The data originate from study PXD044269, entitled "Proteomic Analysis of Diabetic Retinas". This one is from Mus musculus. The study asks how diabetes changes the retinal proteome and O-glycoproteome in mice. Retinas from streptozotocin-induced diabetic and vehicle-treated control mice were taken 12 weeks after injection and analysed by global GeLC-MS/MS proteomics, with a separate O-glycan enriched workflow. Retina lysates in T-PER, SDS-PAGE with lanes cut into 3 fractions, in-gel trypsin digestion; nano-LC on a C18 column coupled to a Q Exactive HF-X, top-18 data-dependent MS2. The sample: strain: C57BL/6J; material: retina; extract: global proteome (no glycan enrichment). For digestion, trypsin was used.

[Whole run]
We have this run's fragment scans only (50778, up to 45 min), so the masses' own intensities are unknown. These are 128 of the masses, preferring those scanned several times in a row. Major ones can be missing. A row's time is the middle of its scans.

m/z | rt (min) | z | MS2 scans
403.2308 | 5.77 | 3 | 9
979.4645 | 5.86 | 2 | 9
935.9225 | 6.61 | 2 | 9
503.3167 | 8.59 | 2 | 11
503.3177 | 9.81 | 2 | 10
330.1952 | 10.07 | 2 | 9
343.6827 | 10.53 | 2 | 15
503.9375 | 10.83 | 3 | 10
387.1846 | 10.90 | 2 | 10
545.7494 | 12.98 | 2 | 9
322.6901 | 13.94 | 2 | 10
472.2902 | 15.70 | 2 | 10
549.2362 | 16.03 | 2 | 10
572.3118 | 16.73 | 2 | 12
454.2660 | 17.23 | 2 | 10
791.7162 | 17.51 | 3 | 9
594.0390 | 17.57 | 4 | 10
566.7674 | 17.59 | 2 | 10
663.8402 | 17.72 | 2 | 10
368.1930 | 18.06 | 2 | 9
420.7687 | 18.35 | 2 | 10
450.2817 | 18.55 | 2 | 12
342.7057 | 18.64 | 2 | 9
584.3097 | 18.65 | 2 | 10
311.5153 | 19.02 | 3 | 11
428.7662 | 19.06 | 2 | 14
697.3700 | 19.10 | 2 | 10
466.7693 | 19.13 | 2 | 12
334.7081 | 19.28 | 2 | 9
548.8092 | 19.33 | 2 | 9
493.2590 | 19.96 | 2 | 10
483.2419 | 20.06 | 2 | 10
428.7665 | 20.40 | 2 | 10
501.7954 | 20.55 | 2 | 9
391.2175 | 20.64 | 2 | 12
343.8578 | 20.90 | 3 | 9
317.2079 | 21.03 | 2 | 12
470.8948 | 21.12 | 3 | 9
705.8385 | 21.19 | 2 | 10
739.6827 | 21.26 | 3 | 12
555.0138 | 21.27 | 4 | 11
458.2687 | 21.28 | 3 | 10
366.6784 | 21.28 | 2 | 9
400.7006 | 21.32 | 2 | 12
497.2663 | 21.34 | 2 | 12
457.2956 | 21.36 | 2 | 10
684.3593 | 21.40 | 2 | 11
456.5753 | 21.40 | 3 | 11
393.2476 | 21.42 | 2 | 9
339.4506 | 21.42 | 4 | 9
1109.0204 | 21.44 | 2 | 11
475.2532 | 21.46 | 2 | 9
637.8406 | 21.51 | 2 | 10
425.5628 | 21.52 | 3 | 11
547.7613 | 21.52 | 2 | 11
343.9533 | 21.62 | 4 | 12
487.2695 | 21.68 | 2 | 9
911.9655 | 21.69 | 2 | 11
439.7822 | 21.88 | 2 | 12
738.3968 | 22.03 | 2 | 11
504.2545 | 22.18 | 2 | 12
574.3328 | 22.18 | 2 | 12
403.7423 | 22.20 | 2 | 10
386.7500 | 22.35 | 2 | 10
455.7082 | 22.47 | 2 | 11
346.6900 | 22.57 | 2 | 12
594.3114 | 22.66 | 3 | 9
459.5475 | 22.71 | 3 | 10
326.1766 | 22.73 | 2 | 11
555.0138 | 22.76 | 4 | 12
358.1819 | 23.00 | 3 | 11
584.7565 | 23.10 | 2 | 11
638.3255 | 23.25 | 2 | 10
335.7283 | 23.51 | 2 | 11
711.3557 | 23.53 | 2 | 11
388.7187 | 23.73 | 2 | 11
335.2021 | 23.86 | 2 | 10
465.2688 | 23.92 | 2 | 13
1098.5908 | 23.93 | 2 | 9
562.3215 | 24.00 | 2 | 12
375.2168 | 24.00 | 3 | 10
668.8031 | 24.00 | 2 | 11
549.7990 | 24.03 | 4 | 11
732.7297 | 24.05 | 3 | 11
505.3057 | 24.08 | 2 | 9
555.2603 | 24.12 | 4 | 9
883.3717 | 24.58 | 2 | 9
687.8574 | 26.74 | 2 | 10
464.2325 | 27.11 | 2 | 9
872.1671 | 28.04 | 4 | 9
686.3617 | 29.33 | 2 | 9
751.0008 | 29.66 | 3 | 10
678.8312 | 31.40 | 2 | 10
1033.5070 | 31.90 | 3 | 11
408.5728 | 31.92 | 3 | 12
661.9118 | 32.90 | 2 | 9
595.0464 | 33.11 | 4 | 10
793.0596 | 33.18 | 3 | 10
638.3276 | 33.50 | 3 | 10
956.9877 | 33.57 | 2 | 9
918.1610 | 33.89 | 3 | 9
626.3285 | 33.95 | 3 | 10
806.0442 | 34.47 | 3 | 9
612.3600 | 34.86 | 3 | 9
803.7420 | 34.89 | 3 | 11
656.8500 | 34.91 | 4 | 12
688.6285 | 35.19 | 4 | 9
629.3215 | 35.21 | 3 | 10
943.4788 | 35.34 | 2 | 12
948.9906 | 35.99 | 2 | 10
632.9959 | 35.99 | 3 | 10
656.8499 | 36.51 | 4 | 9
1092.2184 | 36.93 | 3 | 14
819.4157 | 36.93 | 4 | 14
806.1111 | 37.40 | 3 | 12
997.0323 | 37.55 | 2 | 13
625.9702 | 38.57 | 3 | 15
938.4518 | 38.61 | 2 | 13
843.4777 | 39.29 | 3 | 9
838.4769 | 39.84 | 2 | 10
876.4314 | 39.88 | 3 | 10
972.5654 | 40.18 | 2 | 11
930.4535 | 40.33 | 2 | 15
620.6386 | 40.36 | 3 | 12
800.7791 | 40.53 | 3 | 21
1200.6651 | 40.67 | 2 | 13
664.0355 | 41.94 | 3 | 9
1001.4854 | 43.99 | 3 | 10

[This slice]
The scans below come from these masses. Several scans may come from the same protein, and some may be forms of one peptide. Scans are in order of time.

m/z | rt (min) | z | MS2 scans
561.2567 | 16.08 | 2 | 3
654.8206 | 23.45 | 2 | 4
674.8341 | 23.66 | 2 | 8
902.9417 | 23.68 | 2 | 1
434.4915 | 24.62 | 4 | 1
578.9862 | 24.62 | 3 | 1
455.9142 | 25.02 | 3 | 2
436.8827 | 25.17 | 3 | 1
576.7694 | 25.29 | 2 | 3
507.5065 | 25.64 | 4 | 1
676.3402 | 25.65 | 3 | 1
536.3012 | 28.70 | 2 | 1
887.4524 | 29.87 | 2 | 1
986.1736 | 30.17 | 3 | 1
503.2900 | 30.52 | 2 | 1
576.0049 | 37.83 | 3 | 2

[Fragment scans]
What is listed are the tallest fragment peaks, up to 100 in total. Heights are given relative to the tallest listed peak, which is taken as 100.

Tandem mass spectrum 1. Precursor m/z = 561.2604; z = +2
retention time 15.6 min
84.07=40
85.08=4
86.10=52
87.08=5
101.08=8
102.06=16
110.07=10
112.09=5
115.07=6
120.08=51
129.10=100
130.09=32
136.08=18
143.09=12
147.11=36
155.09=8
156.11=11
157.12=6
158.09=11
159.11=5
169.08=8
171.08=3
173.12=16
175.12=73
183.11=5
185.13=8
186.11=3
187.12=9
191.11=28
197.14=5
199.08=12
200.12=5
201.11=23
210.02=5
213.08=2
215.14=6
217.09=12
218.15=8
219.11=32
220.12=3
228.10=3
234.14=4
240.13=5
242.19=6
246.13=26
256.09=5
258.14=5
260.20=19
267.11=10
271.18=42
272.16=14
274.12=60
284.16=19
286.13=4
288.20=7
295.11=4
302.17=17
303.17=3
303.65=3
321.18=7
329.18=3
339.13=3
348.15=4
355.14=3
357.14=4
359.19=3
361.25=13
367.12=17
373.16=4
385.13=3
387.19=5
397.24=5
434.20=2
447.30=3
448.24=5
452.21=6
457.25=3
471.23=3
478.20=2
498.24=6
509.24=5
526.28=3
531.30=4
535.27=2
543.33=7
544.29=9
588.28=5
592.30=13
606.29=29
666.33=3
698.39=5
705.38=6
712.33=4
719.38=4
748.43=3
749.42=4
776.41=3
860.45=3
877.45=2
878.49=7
Putative peptide: EGSELPGMSSK 99%
Labelled peaks: 147.11: y1 | 234.14: y2 | 321.18: y3 | 452.21: y4 | 509.24: y5 | 606.29: y6 | 303.65: y6^2 | 719.38: y7 | 129.10: y1-H2O | 303.17: y3-H2O | 588.28: y6-H2O | 256.09: b3-H2O | 385.13: b4-H2O | 102.06: a1 | 86.10: immonium L/I

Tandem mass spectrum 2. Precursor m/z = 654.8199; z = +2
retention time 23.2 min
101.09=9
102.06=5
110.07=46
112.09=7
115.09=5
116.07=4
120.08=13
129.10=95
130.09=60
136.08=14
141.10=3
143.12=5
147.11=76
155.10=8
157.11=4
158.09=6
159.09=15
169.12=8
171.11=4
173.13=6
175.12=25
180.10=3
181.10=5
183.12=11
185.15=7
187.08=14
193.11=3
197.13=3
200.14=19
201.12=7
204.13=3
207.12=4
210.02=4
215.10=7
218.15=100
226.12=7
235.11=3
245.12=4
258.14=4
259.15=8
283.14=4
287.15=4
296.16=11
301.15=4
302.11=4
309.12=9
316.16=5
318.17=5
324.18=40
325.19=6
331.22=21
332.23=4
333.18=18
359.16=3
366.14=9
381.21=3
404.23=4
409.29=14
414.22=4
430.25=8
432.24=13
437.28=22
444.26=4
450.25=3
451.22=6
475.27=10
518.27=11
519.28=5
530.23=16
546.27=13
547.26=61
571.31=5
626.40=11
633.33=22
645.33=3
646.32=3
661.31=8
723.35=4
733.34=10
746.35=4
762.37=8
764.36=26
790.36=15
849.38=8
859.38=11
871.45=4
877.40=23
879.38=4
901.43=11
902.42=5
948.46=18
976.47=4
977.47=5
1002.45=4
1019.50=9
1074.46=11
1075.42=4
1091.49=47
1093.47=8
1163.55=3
Putative peptide: RFQDWGSVDAK 99%
Labelled peaks: 147.11: y1 | 218.15: y2 | 333.18: y3 | 519.28: y5 | 762.37: y7 | 547.26: b4 | 733.34: b5 | 790.36: b6 | 877.40: b7 | 976.47: b8 | 1091.49: b9 | 129.10: y1-H2O | 130.09: y1-NH3 | 200.14: y2-H2O | 201.12: y2-NH3 | 287.15: b2-NH3 | 414.22: b3-H2O | 530.23: b4-NH3 | 859.38: b7-H2O | 1074.46: b9-NH3 | 112.09: immonium R-NH3 | 120.08: immonium F | 977.47: b8+i

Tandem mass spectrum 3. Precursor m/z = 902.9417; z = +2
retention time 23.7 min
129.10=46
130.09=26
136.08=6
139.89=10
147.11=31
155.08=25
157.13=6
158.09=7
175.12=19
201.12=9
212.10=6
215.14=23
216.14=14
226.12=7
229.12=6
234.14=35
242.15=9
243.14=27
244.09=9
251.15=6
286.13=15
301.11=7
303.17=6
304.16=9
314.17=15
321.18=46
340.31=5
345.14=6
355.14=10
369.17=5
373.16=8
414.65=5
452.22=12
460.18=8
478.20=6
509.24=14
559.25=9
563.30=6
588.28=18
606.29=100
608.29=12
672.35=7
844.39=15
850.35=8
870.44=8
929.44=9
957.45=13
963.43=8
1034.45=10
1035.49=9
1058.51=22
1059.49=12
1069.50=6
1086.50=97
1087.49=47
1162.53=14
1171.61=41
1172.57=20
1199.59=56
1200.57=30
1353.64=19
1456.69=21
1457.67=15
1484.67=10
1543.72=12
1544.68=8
Relative to scan 1, this peptide measures about 683.36 Da heavier. Shared peaks include that scan's y1, y2, y3, y4, y5 and y6.
Putative peptide: LEAVDREGSELPGMSSK 99%
Labelled peaks: 147.11: y1 | 234.14: y2 | 321.18: y3 | 452.22: y4 | 509.24: y5 | 606.29: y6 | 243.14: b2 | 314.17: b3 | 870.44: b8 | 957.45: b9 | 1086.50: b10 | 1199.59: b11 | 130.09: y1-NH3 | 216.14: y2-H2O | 303.17: y3-H2O | 588.28: y6-H2O | 215.14: a2 | 1058.51: a10 | 155.08: int(PG)

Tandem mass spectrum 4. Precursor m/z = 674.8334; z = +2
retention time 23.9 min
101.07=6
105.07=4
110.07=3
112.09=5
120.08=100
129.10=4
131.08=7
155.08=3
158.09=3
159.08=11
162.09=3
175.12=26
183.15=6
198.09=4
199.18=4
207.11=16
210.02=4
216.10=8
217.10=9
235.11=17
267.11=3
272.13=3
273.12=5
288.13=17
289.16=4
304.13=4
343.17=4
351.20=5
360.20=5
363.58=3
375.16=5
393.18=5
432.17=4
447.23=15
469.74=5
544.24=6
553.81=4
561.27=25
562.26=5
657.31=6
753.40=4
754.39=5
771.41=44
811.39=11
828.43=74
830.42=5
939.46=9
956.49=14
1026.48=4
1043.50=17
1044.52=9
Putative peptide: ASFSQGPINSANR 99%
Labelled peaks: 175.12: y1 | 289.16: y2 | 360.20: y3 | 447.23: y4 | 561.27: y5 | 771.41: y7 | 828.43: y8 | 956.49: y9 | 159.08: b2 | 393.18: b4 | 158.09: y1-NH3 | 272.13: y2-NH3 | 343.17: y3-NH3 | 544.24: y5-NH3 | 753.40: y7-H2O | 754.39: y7-NH3 | 811.39: y8-NH3 | 939.46: y9-NH3 | 469.74: y9-H2O^2 | 1026.48: y10-NH3 | 288.13: b3-H2O | 375.16: b4-H2O | 1043.50: b11-NH3 | 131.08: a2 | 155.08: int(GP) | 198.09: int(SQ-H2O) | 207.11: int(SF-CO) | 216.10: int(SQ) | 217.10: int(SF-H2O) | 235.11: int(SF) | 101.07: immonium Q | 112.09: immonium R-NH3 | 120.08: immonium F

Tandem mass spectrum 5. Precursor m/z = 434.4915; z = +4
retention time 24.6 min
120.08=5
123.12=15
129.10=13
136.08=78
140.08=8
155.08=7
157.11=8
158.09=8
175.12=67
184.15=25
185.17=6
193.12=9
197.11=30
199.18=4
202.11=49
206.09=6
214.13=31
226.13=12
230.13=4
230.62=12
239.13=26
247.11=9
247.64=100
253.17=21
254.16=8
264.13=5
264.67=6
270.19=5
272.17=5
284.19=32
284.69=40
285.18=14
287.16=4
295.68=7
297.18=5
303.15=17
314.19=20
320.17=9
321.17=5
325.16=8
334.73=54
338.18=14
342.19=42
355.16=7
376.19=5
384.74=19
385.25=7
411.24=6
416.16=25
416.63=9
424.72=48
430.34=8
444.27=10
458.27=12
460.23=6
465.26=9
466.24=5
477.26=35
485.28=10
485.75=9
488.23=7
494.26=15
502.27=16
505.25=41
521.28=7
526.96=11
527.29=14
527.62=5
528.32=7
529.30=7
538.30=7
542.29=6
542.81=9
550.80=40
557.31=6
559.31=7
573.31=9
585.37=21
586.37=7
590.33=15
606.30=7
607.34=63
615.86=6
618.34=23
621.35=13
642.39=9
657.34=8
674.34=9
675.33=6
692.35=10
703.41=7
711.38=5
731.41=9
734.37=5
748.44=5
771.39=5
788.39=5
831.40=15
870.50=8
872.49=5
Putative peptide: GRQYLLRPQEYRR 99%
Labelled peaks: 175.12: y1 | 247.64: y3^2 | 376.19: y5^2 | 424.72: y6^2 | 559.31: y8^2 | 615.86: y9^2 | 465.26: y10^3 | 214.13: b2 | 342.19: b3 | 505.25: b4 | 618.34: b5 | 731.41: b6 | 444.27: b7^2 | 621.35: b10^2 | 157.11: y1-H2O | 158.09: y1-NH3 | 477.26: y3-NH3 | 239.13: y3-NH3^2 | 606.30: y4-NH3 | 831.40: y6-NH3 | 494.26: y7-NH3^2 | 550.80: y8-NH3^2 | 607.34: y9-NH3^2 | 197.11: b2-NH3 | 325.16: b3-NH3 | 488.23: b4-NH3 | 870.50: b7-NH3 | 314.19: a3 | 254.16: int(RP) | 270.19: int(LR) | 320.17: int(YR) | 355.16: int(PQE) | 136.08: immonium Y

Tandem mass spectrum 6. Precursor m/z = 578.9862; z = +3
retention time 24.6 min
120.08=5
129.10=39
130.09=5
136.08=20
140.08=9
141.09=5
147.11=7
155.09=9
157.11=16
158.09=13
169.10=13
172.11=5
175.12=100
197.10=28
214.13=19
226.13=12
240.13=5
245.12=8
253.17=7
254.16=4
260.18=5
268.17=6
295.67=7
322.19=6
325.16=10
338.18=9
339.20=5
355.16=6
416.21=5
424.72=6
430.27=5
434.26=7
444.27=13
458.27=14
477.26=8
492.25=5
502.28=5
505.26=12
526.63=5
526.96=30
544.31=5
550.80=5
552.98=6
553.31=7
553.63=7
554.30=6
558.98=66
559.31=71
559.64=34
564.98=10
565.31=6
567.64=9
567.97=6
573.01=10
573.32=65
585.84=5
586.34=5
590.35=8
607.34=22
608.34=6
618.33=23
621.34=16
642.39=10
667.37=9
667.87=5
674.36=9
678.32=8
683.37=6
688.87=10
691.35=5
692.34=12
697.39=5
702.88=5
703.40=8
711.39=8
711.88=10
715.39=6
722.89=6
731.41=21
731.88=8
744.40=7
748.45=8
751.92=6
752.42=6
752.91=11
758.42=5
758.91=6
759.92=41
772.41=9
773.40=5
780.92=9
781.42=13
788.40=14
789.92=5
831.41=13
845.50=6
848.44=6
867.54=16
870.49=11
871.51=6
Same neutral mass as scan 5, at another charge and at about the same time. Shared peaks include that scan's b4, b5, b6, b7^2, b10^2, y1, y6^2 and y8^2.
Putative peptide: GRQYLLRPQEYRR 99%
Labelled peaks: 175.12: y1 | 848.44: y6 | 424.72: y6^2 | 559.31: y8^2 | 697.39: y10^2 | 214.13: b2 | 505.26: b4 | 618.33: b5 | 731.41: b6 | 444.27: b7^2 | 621.34: b10^2 | 702.88: b11^2 | 780.92: b12^2 | 158.09: y1-NH3 | 477.26: y3-NH3 | 831.41: y6-NH3 | 416.21: y6-NH3^2 | 550.80: y8-NH3^2 | 607.34: y9-NH3^2 | 688.87: y10-NH3^2 | 752.42: y11-H2O^2 | 752.91: y11-NH3^2 | 197.10: b2-NH3 | 325.16: b3-NH3 | 870.49: b7-NH3 | 772.41: b12-NH3^2 | 573.32: parent-NH3^3 | 254.16: int(RP) | 355.16: int(PQE) | 136.08: immonium Y

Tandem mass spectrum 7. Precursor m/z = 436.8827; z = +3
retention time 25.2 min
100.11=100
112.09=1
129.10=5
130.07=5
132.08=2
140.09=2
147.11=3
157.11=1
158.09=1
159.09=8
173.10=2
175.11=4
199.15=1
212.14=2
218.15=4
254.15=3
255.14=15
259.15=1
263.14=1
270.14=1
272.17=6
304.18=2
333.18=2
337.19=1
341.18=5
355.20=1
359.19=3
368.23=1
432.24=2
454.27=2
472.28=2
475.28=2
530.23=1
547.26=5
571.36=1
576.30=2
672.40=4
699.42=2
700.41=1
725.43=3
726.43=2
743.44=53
Same neutral mass as scan 2, in a different charge state, but 2 min later. Shared peaks include scan 2's b4, y1, y2 and y3.
Putative peptide: RFQDWGSVDAK 90%
Labelled peaks: 147.11: y1 | 218.15: y2 | 333.18: y3 | 576.30: y6 | 304.18: b2 | 432.24: b3 | 547.26: b4 | 129.10: y1-H2O | 530.23: b4-NH3 | 112.09: immonium R-NH3 | 159.09: immonium W

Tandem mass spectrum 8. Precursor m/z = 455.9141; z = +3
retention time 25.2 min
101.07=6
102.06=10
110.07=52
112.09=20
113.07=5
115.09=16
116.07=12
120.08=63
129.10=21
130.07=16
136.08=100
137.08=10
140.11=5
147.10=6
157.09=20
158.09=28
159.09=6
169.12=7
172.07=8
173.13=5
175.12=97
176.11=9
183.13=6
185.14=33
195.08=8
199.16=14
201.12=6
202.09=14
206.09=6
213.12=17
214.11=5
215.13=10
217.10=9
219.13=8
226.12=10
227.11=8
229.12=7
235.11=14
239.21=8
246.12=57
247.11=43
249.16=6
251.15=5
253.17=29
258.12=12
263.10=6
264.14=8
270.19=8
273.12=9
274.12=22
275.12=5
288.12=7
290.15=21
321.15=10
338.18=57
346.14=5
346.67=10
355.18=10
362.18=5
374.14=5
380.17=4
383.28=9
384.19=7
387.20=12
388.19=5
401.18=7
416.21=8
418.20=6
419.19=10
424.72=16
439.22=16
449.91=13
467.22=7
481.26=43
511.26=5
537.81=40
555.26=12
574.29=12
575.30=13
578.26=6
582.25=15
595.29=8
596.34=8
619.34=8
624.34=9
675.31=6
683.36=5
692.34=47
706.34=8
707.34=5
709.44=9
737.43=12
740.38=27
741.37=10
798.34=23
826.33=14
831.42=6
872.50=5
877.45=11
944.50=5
Putative peptide: QYLLRPQEYR 99%
Labelled peaks: 338.18: y2 | 595.29: y4 | 692.34: y5 | 346.67: y5^2 | 424.72: y6^2 | 481.26: y7^2 | 537.81: y8^2 | 619.34: y9^2 | 321.15: y2-NH3 | 578.26: y4-NH3 | 675.31: y5-NH3 | 831.42: y6-NH3 | 416.21: y6-NH3^2 | 944.50: y7-NH3 | 274.12: b2-H2O | 387.20: b3-H2O | 101.07: a1 | 449.91: parent-H2O^3 | 383.28: int(LLR) | 511.26: int(RPQE) | 102.06: immonium E | 112.09: immonium R-NH3 | 136.08: immonium Y

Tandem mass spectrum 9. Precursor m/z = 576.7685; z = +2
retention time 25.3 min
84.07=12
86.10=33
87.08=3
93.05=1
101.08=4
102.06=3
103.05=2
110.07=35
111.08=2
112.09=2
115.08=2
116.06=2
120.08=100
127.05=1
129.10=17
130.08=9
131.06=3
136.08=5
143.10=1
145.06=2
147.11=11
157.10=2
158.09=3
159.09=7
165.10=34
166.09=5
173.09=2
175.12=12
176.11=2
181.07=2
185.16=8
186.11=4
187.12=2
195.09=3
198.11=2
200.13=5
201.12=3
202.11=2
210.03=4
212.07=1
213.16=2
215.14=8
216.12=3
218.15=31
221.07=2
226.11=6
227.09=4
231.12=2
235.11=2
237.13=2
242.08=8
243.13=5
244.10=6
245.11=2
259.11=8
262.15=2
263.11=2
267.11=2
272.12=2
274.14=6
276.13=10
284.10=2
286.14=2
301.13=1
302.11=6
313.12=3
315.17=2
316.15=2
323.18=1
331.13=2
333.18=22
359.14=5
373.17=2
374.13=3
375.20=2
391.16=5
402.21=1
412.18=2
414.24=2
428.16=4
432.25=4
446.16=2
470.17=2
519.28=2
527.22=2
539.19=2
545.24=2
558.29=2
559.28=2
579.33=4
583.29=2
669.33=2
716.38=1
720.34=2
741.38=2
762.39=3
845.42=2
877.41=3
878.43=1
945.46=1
Against scan 2, this peptide measures about 156.10 Da lighter. Shared peaks include scan 2's y1, y2, y3 and y5. Shifted by that mass: that scan's b4 to 391.16 (b3 here).
Putative peptide: FQDWGSVDAK 99%
Labelled peaks: 147.11: y1 | 218.15: y2 | 333.18: y3 | 432.25: y4 | 519.28: y5 | 276.13: b2 | 391.16: b3 | 201.12: y2-NH3 | 315.17: y3-H2O | 316.15: y3-NH3 | 414.24: y4-H2O | 558.29: y6-H2O | 559.28: y6-NH3 | 259.11: b2-NH3 | 374.13: b3-NH3 | 286.14: int(VDA) | 373.17: int(SVDA) | 120.08: immonium F | 159.09: immonium W

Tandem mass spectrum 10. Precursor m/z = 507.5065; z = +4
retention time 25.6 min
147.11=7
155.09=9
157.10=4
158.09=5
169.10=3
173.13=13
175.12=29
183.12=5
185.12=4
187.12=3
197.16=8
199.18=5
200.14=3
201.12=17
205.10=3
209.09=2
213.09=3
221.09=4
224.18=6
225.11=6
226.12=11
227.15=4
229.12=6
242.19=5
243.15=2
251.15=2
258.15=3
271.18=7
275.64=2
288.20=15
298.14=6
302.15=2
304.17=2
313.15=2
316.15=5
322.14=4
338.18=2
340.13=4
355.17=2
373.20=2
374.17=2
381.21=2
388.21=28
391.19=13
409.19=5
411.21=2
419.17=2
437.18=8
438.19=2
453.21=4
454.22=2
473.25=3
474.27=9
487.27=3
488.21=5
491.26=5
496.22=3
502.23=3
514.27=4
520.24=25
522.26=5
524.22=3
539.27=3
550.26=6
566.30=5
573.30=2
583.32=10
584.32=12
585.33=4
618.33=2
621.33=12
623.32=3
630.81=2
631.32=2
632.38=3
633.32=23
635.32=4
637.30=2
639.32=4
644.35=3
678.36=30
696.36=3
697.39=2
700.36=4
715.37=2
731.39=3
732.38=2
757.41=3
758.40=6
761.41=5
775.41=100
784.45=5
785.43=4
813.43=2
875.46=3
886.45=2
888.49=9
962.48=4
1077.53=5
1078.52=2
Putative peptide: SPDSHLLSLDSNKIESER 99%
Labelled peaks: 175.12: y1 | 304.17: y2 | 391.19: y3 | 520.24: y4 | 633.32: y5 | 761.41: y6 | 381.21: y6^2 | 875.46: y7 | 962.48: y8 | 1077.53: y9 | 539.27: y9^2 | 639.32: y11^2 | 637.30: b6 | 158.09: y1-NH3 | 374.17: y3-NH3 | 502.23: y4-H2O | 630.81: y11-NH3^2 | 157.10: a2 | 316.15: int(SLD) | 338.18: int(SHL) | 437.18: int(PDSH) | 550.26: int(PDSHL)

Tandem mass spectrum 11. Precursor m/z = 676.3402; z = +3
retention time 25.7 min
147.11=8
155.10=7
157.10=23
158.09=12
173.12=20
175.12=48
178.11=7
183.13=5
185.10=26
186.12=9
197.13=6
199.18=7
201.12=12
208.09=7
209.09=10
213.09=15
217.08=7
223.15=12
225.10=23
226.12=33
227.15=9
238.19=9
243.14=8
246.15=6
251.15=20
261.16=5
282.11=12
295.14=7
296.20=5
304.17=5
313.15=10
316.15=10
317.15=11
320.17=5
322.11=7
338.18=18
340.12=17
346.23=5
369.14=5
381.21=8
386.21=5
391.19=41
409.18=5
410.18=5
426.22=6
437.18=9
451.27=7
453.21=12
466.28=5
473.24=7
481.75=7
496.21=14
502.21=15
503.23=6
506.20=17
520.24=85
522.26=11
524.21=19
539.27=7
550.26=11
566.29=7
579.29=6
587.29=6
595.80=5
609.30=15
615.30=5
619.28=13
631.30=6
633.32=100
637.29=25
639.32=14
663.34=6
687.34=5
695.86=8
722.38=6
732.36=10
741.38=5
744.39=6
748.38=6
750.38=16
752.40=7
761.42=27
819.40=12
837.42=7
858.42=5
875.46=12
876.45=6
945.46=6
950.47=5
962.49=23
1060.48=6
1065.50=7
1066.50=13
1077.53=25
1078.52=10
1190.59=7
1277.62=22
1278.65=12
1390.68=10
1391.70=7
The same neutral mass as scan 10, in a different charge state and at about the same time. Shared peaks include that scan's y5, y6, y6^2, y7, y8, y9, y9^2 and y11^2.
Putative peptide: SPDSHLLSLDSNKIESER 99%
Labelled peaks: 175.12: y1 | 304.17: y2 | 391.19: y3 | 520.24: y4 | 633.32: y5 | 761.42: y6 | 381.21: y6^2 | 875.46: y7 | 962.49: y8 | 481.75: y8^2 | 1077.53: y9 | 539.27: y9^2 | 1190.59: y10 | 595.80: y10^2 | 1277.62: y11 | 639.32: y11^2 | 695.86: y12^2 | 752.40: y13^2 | 524.21: b5 | 637.29: b6 | 750.38: b7 | 837.42: b8 | 1065.50: b10 | 158.09: y1-NH3 | 615.30: y5-H2O | 744.39: y6-NH3 | 858.42: y7-NH3 | 945.46: y8-NH3 | 473.24: y8-NH3^2 | 1060.48: y9-NH3 | 587.29: y10-NH3^2 | 687.34: y12-NH3^2 | 282.11: b3-H2O | 369.14: b4-H2O | 506.20: b5-H2O | 619.28: b6-H2O | 732.36: b7-H2O | 819.40: b8-H2O | 157.10: a2 | 609.30: a6 | 201.12: int(LS) | 213.09: int(PD) | 217.08: int(ES) | 223.15: int(HL-CO) | 225.10: int(SH) | 251.15: int(HL) | 316.15: int(SLD) | 320.17: int(SHL-H2O) | 322.11: int(DSH-H2O) | 338.18: int(SHL) | 340.12: int(DSH) | 437.18: int(PDSH) | 451.27: int(SHLL) | 453.21: int(DSHL)

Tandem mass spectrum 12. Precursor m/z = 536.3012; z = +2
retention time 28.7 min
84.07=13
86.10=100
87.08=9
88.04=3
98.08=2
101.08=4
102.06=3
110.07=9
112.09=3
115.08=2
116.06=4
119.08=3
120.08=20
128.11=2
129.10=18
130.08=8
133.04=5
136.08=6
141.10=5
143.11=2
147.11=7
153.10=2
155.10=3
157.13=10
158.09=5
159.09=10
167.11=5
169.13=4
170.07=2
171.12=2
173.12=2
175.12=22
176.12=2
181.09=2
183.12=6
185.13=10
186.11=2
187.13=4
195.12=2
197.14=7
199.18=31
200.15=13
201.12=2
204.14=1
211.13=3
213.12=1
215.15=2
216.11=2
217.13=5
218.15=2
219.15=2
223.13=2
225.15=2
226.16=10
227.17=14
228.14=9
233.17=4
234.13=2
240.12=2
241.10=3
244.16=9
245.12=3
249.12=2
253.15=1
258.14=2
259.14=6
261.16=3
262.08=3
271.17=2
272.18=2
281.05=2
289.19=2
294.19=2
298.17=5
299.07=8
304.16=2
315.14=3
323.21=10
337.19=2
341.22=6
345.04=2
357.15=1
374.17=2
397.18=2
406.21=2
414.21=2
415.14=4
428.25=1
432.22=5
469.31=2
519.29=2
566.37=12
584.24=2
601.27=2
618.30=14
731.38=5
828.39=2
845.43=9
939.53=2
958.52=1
Putative peptide: LLNIWQER 99%
Labelled peaks: 175.12: y1 | 304.16: y2 | 432.22: y3 | 618.30: y4 | 731.38: y5 | 845.43: y6 | 341.22: b3 | 158.09: y1-NH3 | 414.21: y3-H2O | 601.27: y4-NH3 | 323.21: b3-H2O | 199.18: a2 | 86.10: immonium L/I | 102.06: immonium E | 159.09: immonium W

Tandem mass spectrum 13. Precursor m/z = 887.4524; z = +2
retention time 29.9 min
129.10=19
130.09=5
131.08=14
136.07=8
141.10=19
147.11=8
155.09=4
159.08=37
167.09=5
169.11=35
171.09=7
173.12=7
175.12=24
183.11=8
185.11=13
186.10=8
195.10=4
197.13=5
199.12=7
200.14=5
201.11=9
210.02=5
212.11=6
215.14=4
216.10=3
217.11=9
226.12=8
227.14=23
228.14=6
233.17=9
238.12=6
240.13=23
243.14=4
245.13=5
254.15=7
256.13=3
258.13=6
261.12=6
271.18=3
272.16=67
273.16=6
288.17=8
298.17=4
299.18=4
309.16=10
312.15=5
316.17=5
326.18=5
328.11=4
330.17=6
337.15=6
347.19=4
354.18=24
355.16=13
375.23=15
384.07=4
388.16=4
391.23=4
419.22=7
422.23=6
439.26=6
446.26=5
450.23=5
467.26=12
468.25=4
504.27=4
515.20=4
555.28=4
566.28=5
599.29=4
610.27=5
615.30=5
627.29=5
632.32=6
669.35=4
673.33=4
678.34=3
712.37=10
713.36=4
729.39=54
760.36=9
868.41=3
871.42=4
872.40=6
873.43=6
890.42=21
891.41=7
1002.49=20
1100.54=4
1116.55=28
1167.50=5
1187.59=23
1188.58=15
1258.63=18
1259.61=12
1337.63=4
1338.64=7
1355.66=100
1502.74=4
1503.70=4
Putative peptide: SALFPAANIC[Carbamidomethyl]PQESLR 99%
Labelled peaks: 175.12: y1 | 375.23: y3 | 504.27: y4 | 729.39: y6 | 1002.49: y8 | 1116.55: y9 | 1187.59: y10 | 1258.63: y11 | 1355.66: y12 | 678.34: y12^2 | 1502.74: y13 | 159.08: b2 | 272.16: b3 | 419.22: b4 | 271.18: y2-NH3 | 615.30: y5-NH3 | 712.37: y6-NH3 | 871.42: y7-H2O | 872.40: y7-NH3 | 1338.64: y12-NH3 | 254.15: b3-H2O | 131.08: a2 | 391.23: a4 | 226.12: int(PQ) | 240.13: int(PAA) | 245.13: int(FP) | 312.15: int(ESL-H2O) | 316.17: int(FPA) | 330.17: int(ESL) | 354.18: int(PAAN) | 467.26: int(PAANI) | 555.28: int(PQESL) | 627.29: int(PAANIC[Carbamidomethyl])

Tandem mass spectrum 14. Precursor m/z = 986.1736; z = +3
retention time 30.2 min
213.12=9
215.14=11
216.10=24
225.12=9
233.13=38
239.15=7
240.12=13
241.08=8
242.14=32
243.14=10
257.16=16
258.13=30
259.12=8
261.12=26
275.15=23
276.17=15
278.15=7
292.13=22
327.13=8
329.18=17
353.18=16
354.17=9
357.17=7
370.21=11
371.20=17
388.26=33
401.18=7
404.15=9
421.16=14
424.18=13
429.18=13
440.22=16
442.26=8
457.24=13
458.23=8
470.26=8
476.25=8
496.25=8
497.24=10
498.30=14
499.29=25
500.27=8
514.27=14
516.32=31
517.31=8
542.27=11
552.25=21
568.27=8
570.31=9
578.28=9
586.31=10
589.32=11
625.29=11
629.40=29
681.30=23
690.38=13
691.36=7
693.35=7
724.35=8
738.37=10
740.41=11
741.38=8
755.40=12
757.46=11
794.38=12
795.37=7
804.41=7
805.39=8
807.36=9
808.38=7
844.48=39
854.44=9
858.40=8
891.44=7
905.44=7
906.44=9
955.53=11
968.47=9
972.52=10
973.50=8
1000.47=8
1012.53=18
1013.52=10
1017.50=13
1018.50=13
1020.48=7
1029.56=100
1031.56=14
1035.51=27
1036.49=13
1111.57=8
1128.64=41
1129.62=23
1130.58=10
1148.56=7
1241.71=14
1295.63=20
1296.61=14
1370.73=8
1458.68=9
Putative peptide: FKAELTNSGSPYYQELVGQSQLQLQK 99%
Labelled peaks: 388.26: y3 | 516.32: y4 | 629.40: y5 | 757.46: y6 | 844.48: y7 | 1029.56: y9 | 1128.64: y10 | 1241.71: y11 | 276.17: b2 | 476.25: b4 | 690.38: b6 | 804.41: b7 | 891.44: b8 | 1035.51: b10 | 1295.63: b12 | 1458.68: b13 | 858.40: b15^2 | 498.30: y4-H2O | 499.29: y4-NH3 | 955.53: y8-NH3 | 1012.53: y9-NH3 | 458.23: b4-H2O | 1017.50: b10-H2O | 1018.50: b10-NH3 | 906.44: b16-NH3^2 | 370.21: int(QLQ) | 401.18: int(GQSQ) | 470.26: int(QELV) | 552.25: int(PYYQ)

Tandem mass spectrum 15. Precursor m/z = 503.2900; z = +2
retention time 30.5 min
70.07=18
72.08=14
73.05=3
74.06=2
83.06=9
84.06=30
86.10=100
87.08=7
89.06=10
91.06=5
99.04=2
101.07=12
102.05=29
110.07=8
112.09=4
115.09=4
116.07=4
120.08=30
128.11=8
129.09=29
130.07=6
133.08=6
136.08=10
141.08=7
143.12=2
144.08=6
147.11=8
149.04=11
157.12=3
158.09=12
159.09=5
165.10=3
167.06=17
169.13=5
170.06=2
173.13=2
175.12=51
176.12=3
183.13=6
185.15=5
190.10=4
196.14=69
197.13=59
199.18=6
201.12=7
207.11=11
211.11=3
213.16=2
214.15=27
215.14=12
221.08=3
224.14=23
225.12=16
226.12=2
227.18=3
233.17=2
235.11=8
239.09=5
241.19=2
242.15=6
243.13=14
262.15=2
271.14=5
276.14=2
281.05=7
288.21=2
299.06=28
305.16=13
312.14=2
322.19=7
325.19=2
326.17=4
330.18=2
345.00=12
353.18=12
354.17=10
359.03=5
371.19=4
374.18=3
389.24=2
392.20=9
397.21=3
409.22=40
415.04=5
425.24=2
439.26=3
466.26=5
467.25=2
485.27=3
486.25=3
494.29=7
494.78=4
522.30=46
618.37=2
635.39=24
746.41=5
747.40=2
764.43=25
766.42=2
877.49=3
Putative peptide: QLEILSFR 99%
Labelled peaks: 175.12: y1 | 322.19: y2 | 409.22: y3 | 522.30: y4 | 635.39: y5 | 764.43: y6 | 439.26: y7^2 | 242.15: b2 | 371.19: b3 | 158.09: y1-NH3 | 305.16: y2-NH3 | 392.20: y3-NH3 | 618.37: y5-NH3 | 746.41: y6-H2O | 747.40: y6-NH3 | 224.14: b2-H2O | 225.12: b2-NH3 | 353.18: b3-H2O | 354.17: b3-NH3 | 466.26: b4-H2O | 467.25: b4-NH3 | 101.07: a1 | 214.15: a2 | 494.29: parent-H2O^2 | 494.78: parent-NH3^2 | 173.13: int(LS-CO) | 199.18: int(IL-CO) | 201.12: int(LS) | 207.11: int(SF-CO) | 215.14: int(LE-CO) | 227.18: int(IL) | 235.11: int(SF) | 243.13: int(LE) | 86.10: immonium L/I | 102.05: immonium E | 112.09: immonium R-NH3 | 120.08: immonium F | 176.12: y1+i

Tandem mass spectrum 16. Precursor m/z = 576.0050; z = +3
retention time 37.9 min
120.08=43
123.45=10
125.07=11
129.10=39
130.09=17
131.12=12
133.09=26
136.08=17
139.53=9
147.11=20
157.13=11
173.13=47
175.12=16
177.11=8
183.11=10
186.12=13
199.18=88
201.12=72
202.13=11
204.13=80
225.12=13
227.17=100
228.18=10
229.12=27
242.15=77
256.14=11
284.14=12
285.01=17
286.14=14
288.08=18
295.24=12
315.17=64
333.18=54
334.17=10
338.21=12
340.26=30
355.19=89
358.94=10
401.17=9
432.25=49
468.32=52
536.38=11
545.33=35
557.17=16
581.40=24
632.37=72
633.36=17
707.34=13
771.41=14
Putative peptide: LIIQLLDGDLSLVEGK 99%
Labelled peaks: 147.11: y1 | 204.13: y2 | 333.18: y3 | 432.25: y4 | 545.33: y5 | 632.37: y6 | 227.17: b2 | 340.26: b3 | 468.32: b4 | 581.40: b5 | 129.10: y1-H2O | 130.09: y1-NH3 | 186.12: y2-H2O | 315.17: y3-H2O | 199.18: a2 | 229.12: int(LD) | 242.15: int(IQ) | 286.14: int(LDG) | 288.08: int(DGD)

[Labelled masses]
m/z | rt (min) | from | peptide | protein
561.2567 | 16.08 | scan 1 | EGSELPGMSSK | Impg1
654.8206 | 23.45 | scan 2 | RFQDWGSVDAK | Crygc
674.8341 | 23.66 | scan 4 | ASFSQGPINSANR | Lypla1
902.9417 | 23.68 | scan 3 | LEAVDREGSELPGMSSK | Impg1
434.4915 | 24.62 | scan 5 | GRQYLLRPQEYRR | Crygc
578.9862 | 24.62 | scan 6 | GRQYLLRPQEYRR | Crygc
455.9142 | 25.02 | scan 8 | QYLLRPQEYR | Crygc
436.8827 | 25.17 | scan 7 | RFQDWGSVDAK | Crygc
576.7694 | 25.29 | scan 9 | FQDWGSVDAK | Crygc
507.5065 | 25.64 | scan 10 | SPDSHLLSLDSNKIESER | Impg1
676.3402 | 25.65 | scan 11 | SPDSHLLSLDSNKIESER | Impg1
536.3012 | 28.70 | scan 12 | LLNIWQER | Rprd1b
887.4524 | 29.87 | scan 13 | SALFPAANIC[Carbamidomethyl]PQESLR | Impg1
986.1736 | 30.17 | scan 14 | FKAELTNSGSPYYQELVGQSQLQLQK | Impg1
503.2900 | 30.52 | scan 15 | QLEILSFR | Impg1
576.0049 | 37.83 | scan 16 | LIIQLLDGDLSLVEGK | Impg1

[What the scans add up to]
- Scans 1, 3, 10, 11, 13, 14, 15 and 16: 7 peptides of Interphotoreceptor matrix proteoglycan 1 (Impg1, Q8R1W8). These scans cover residues 71-86, 250-275, 320-337, 360-375, 419-435 and 626-633 of its 798 residues.
- Scans 2, 5, 6, 7, 8 and 9: 4 peptides of Gamma-crystallin C (Crygc, Q61597). These scans cover residues 141-163 of its 174 residues.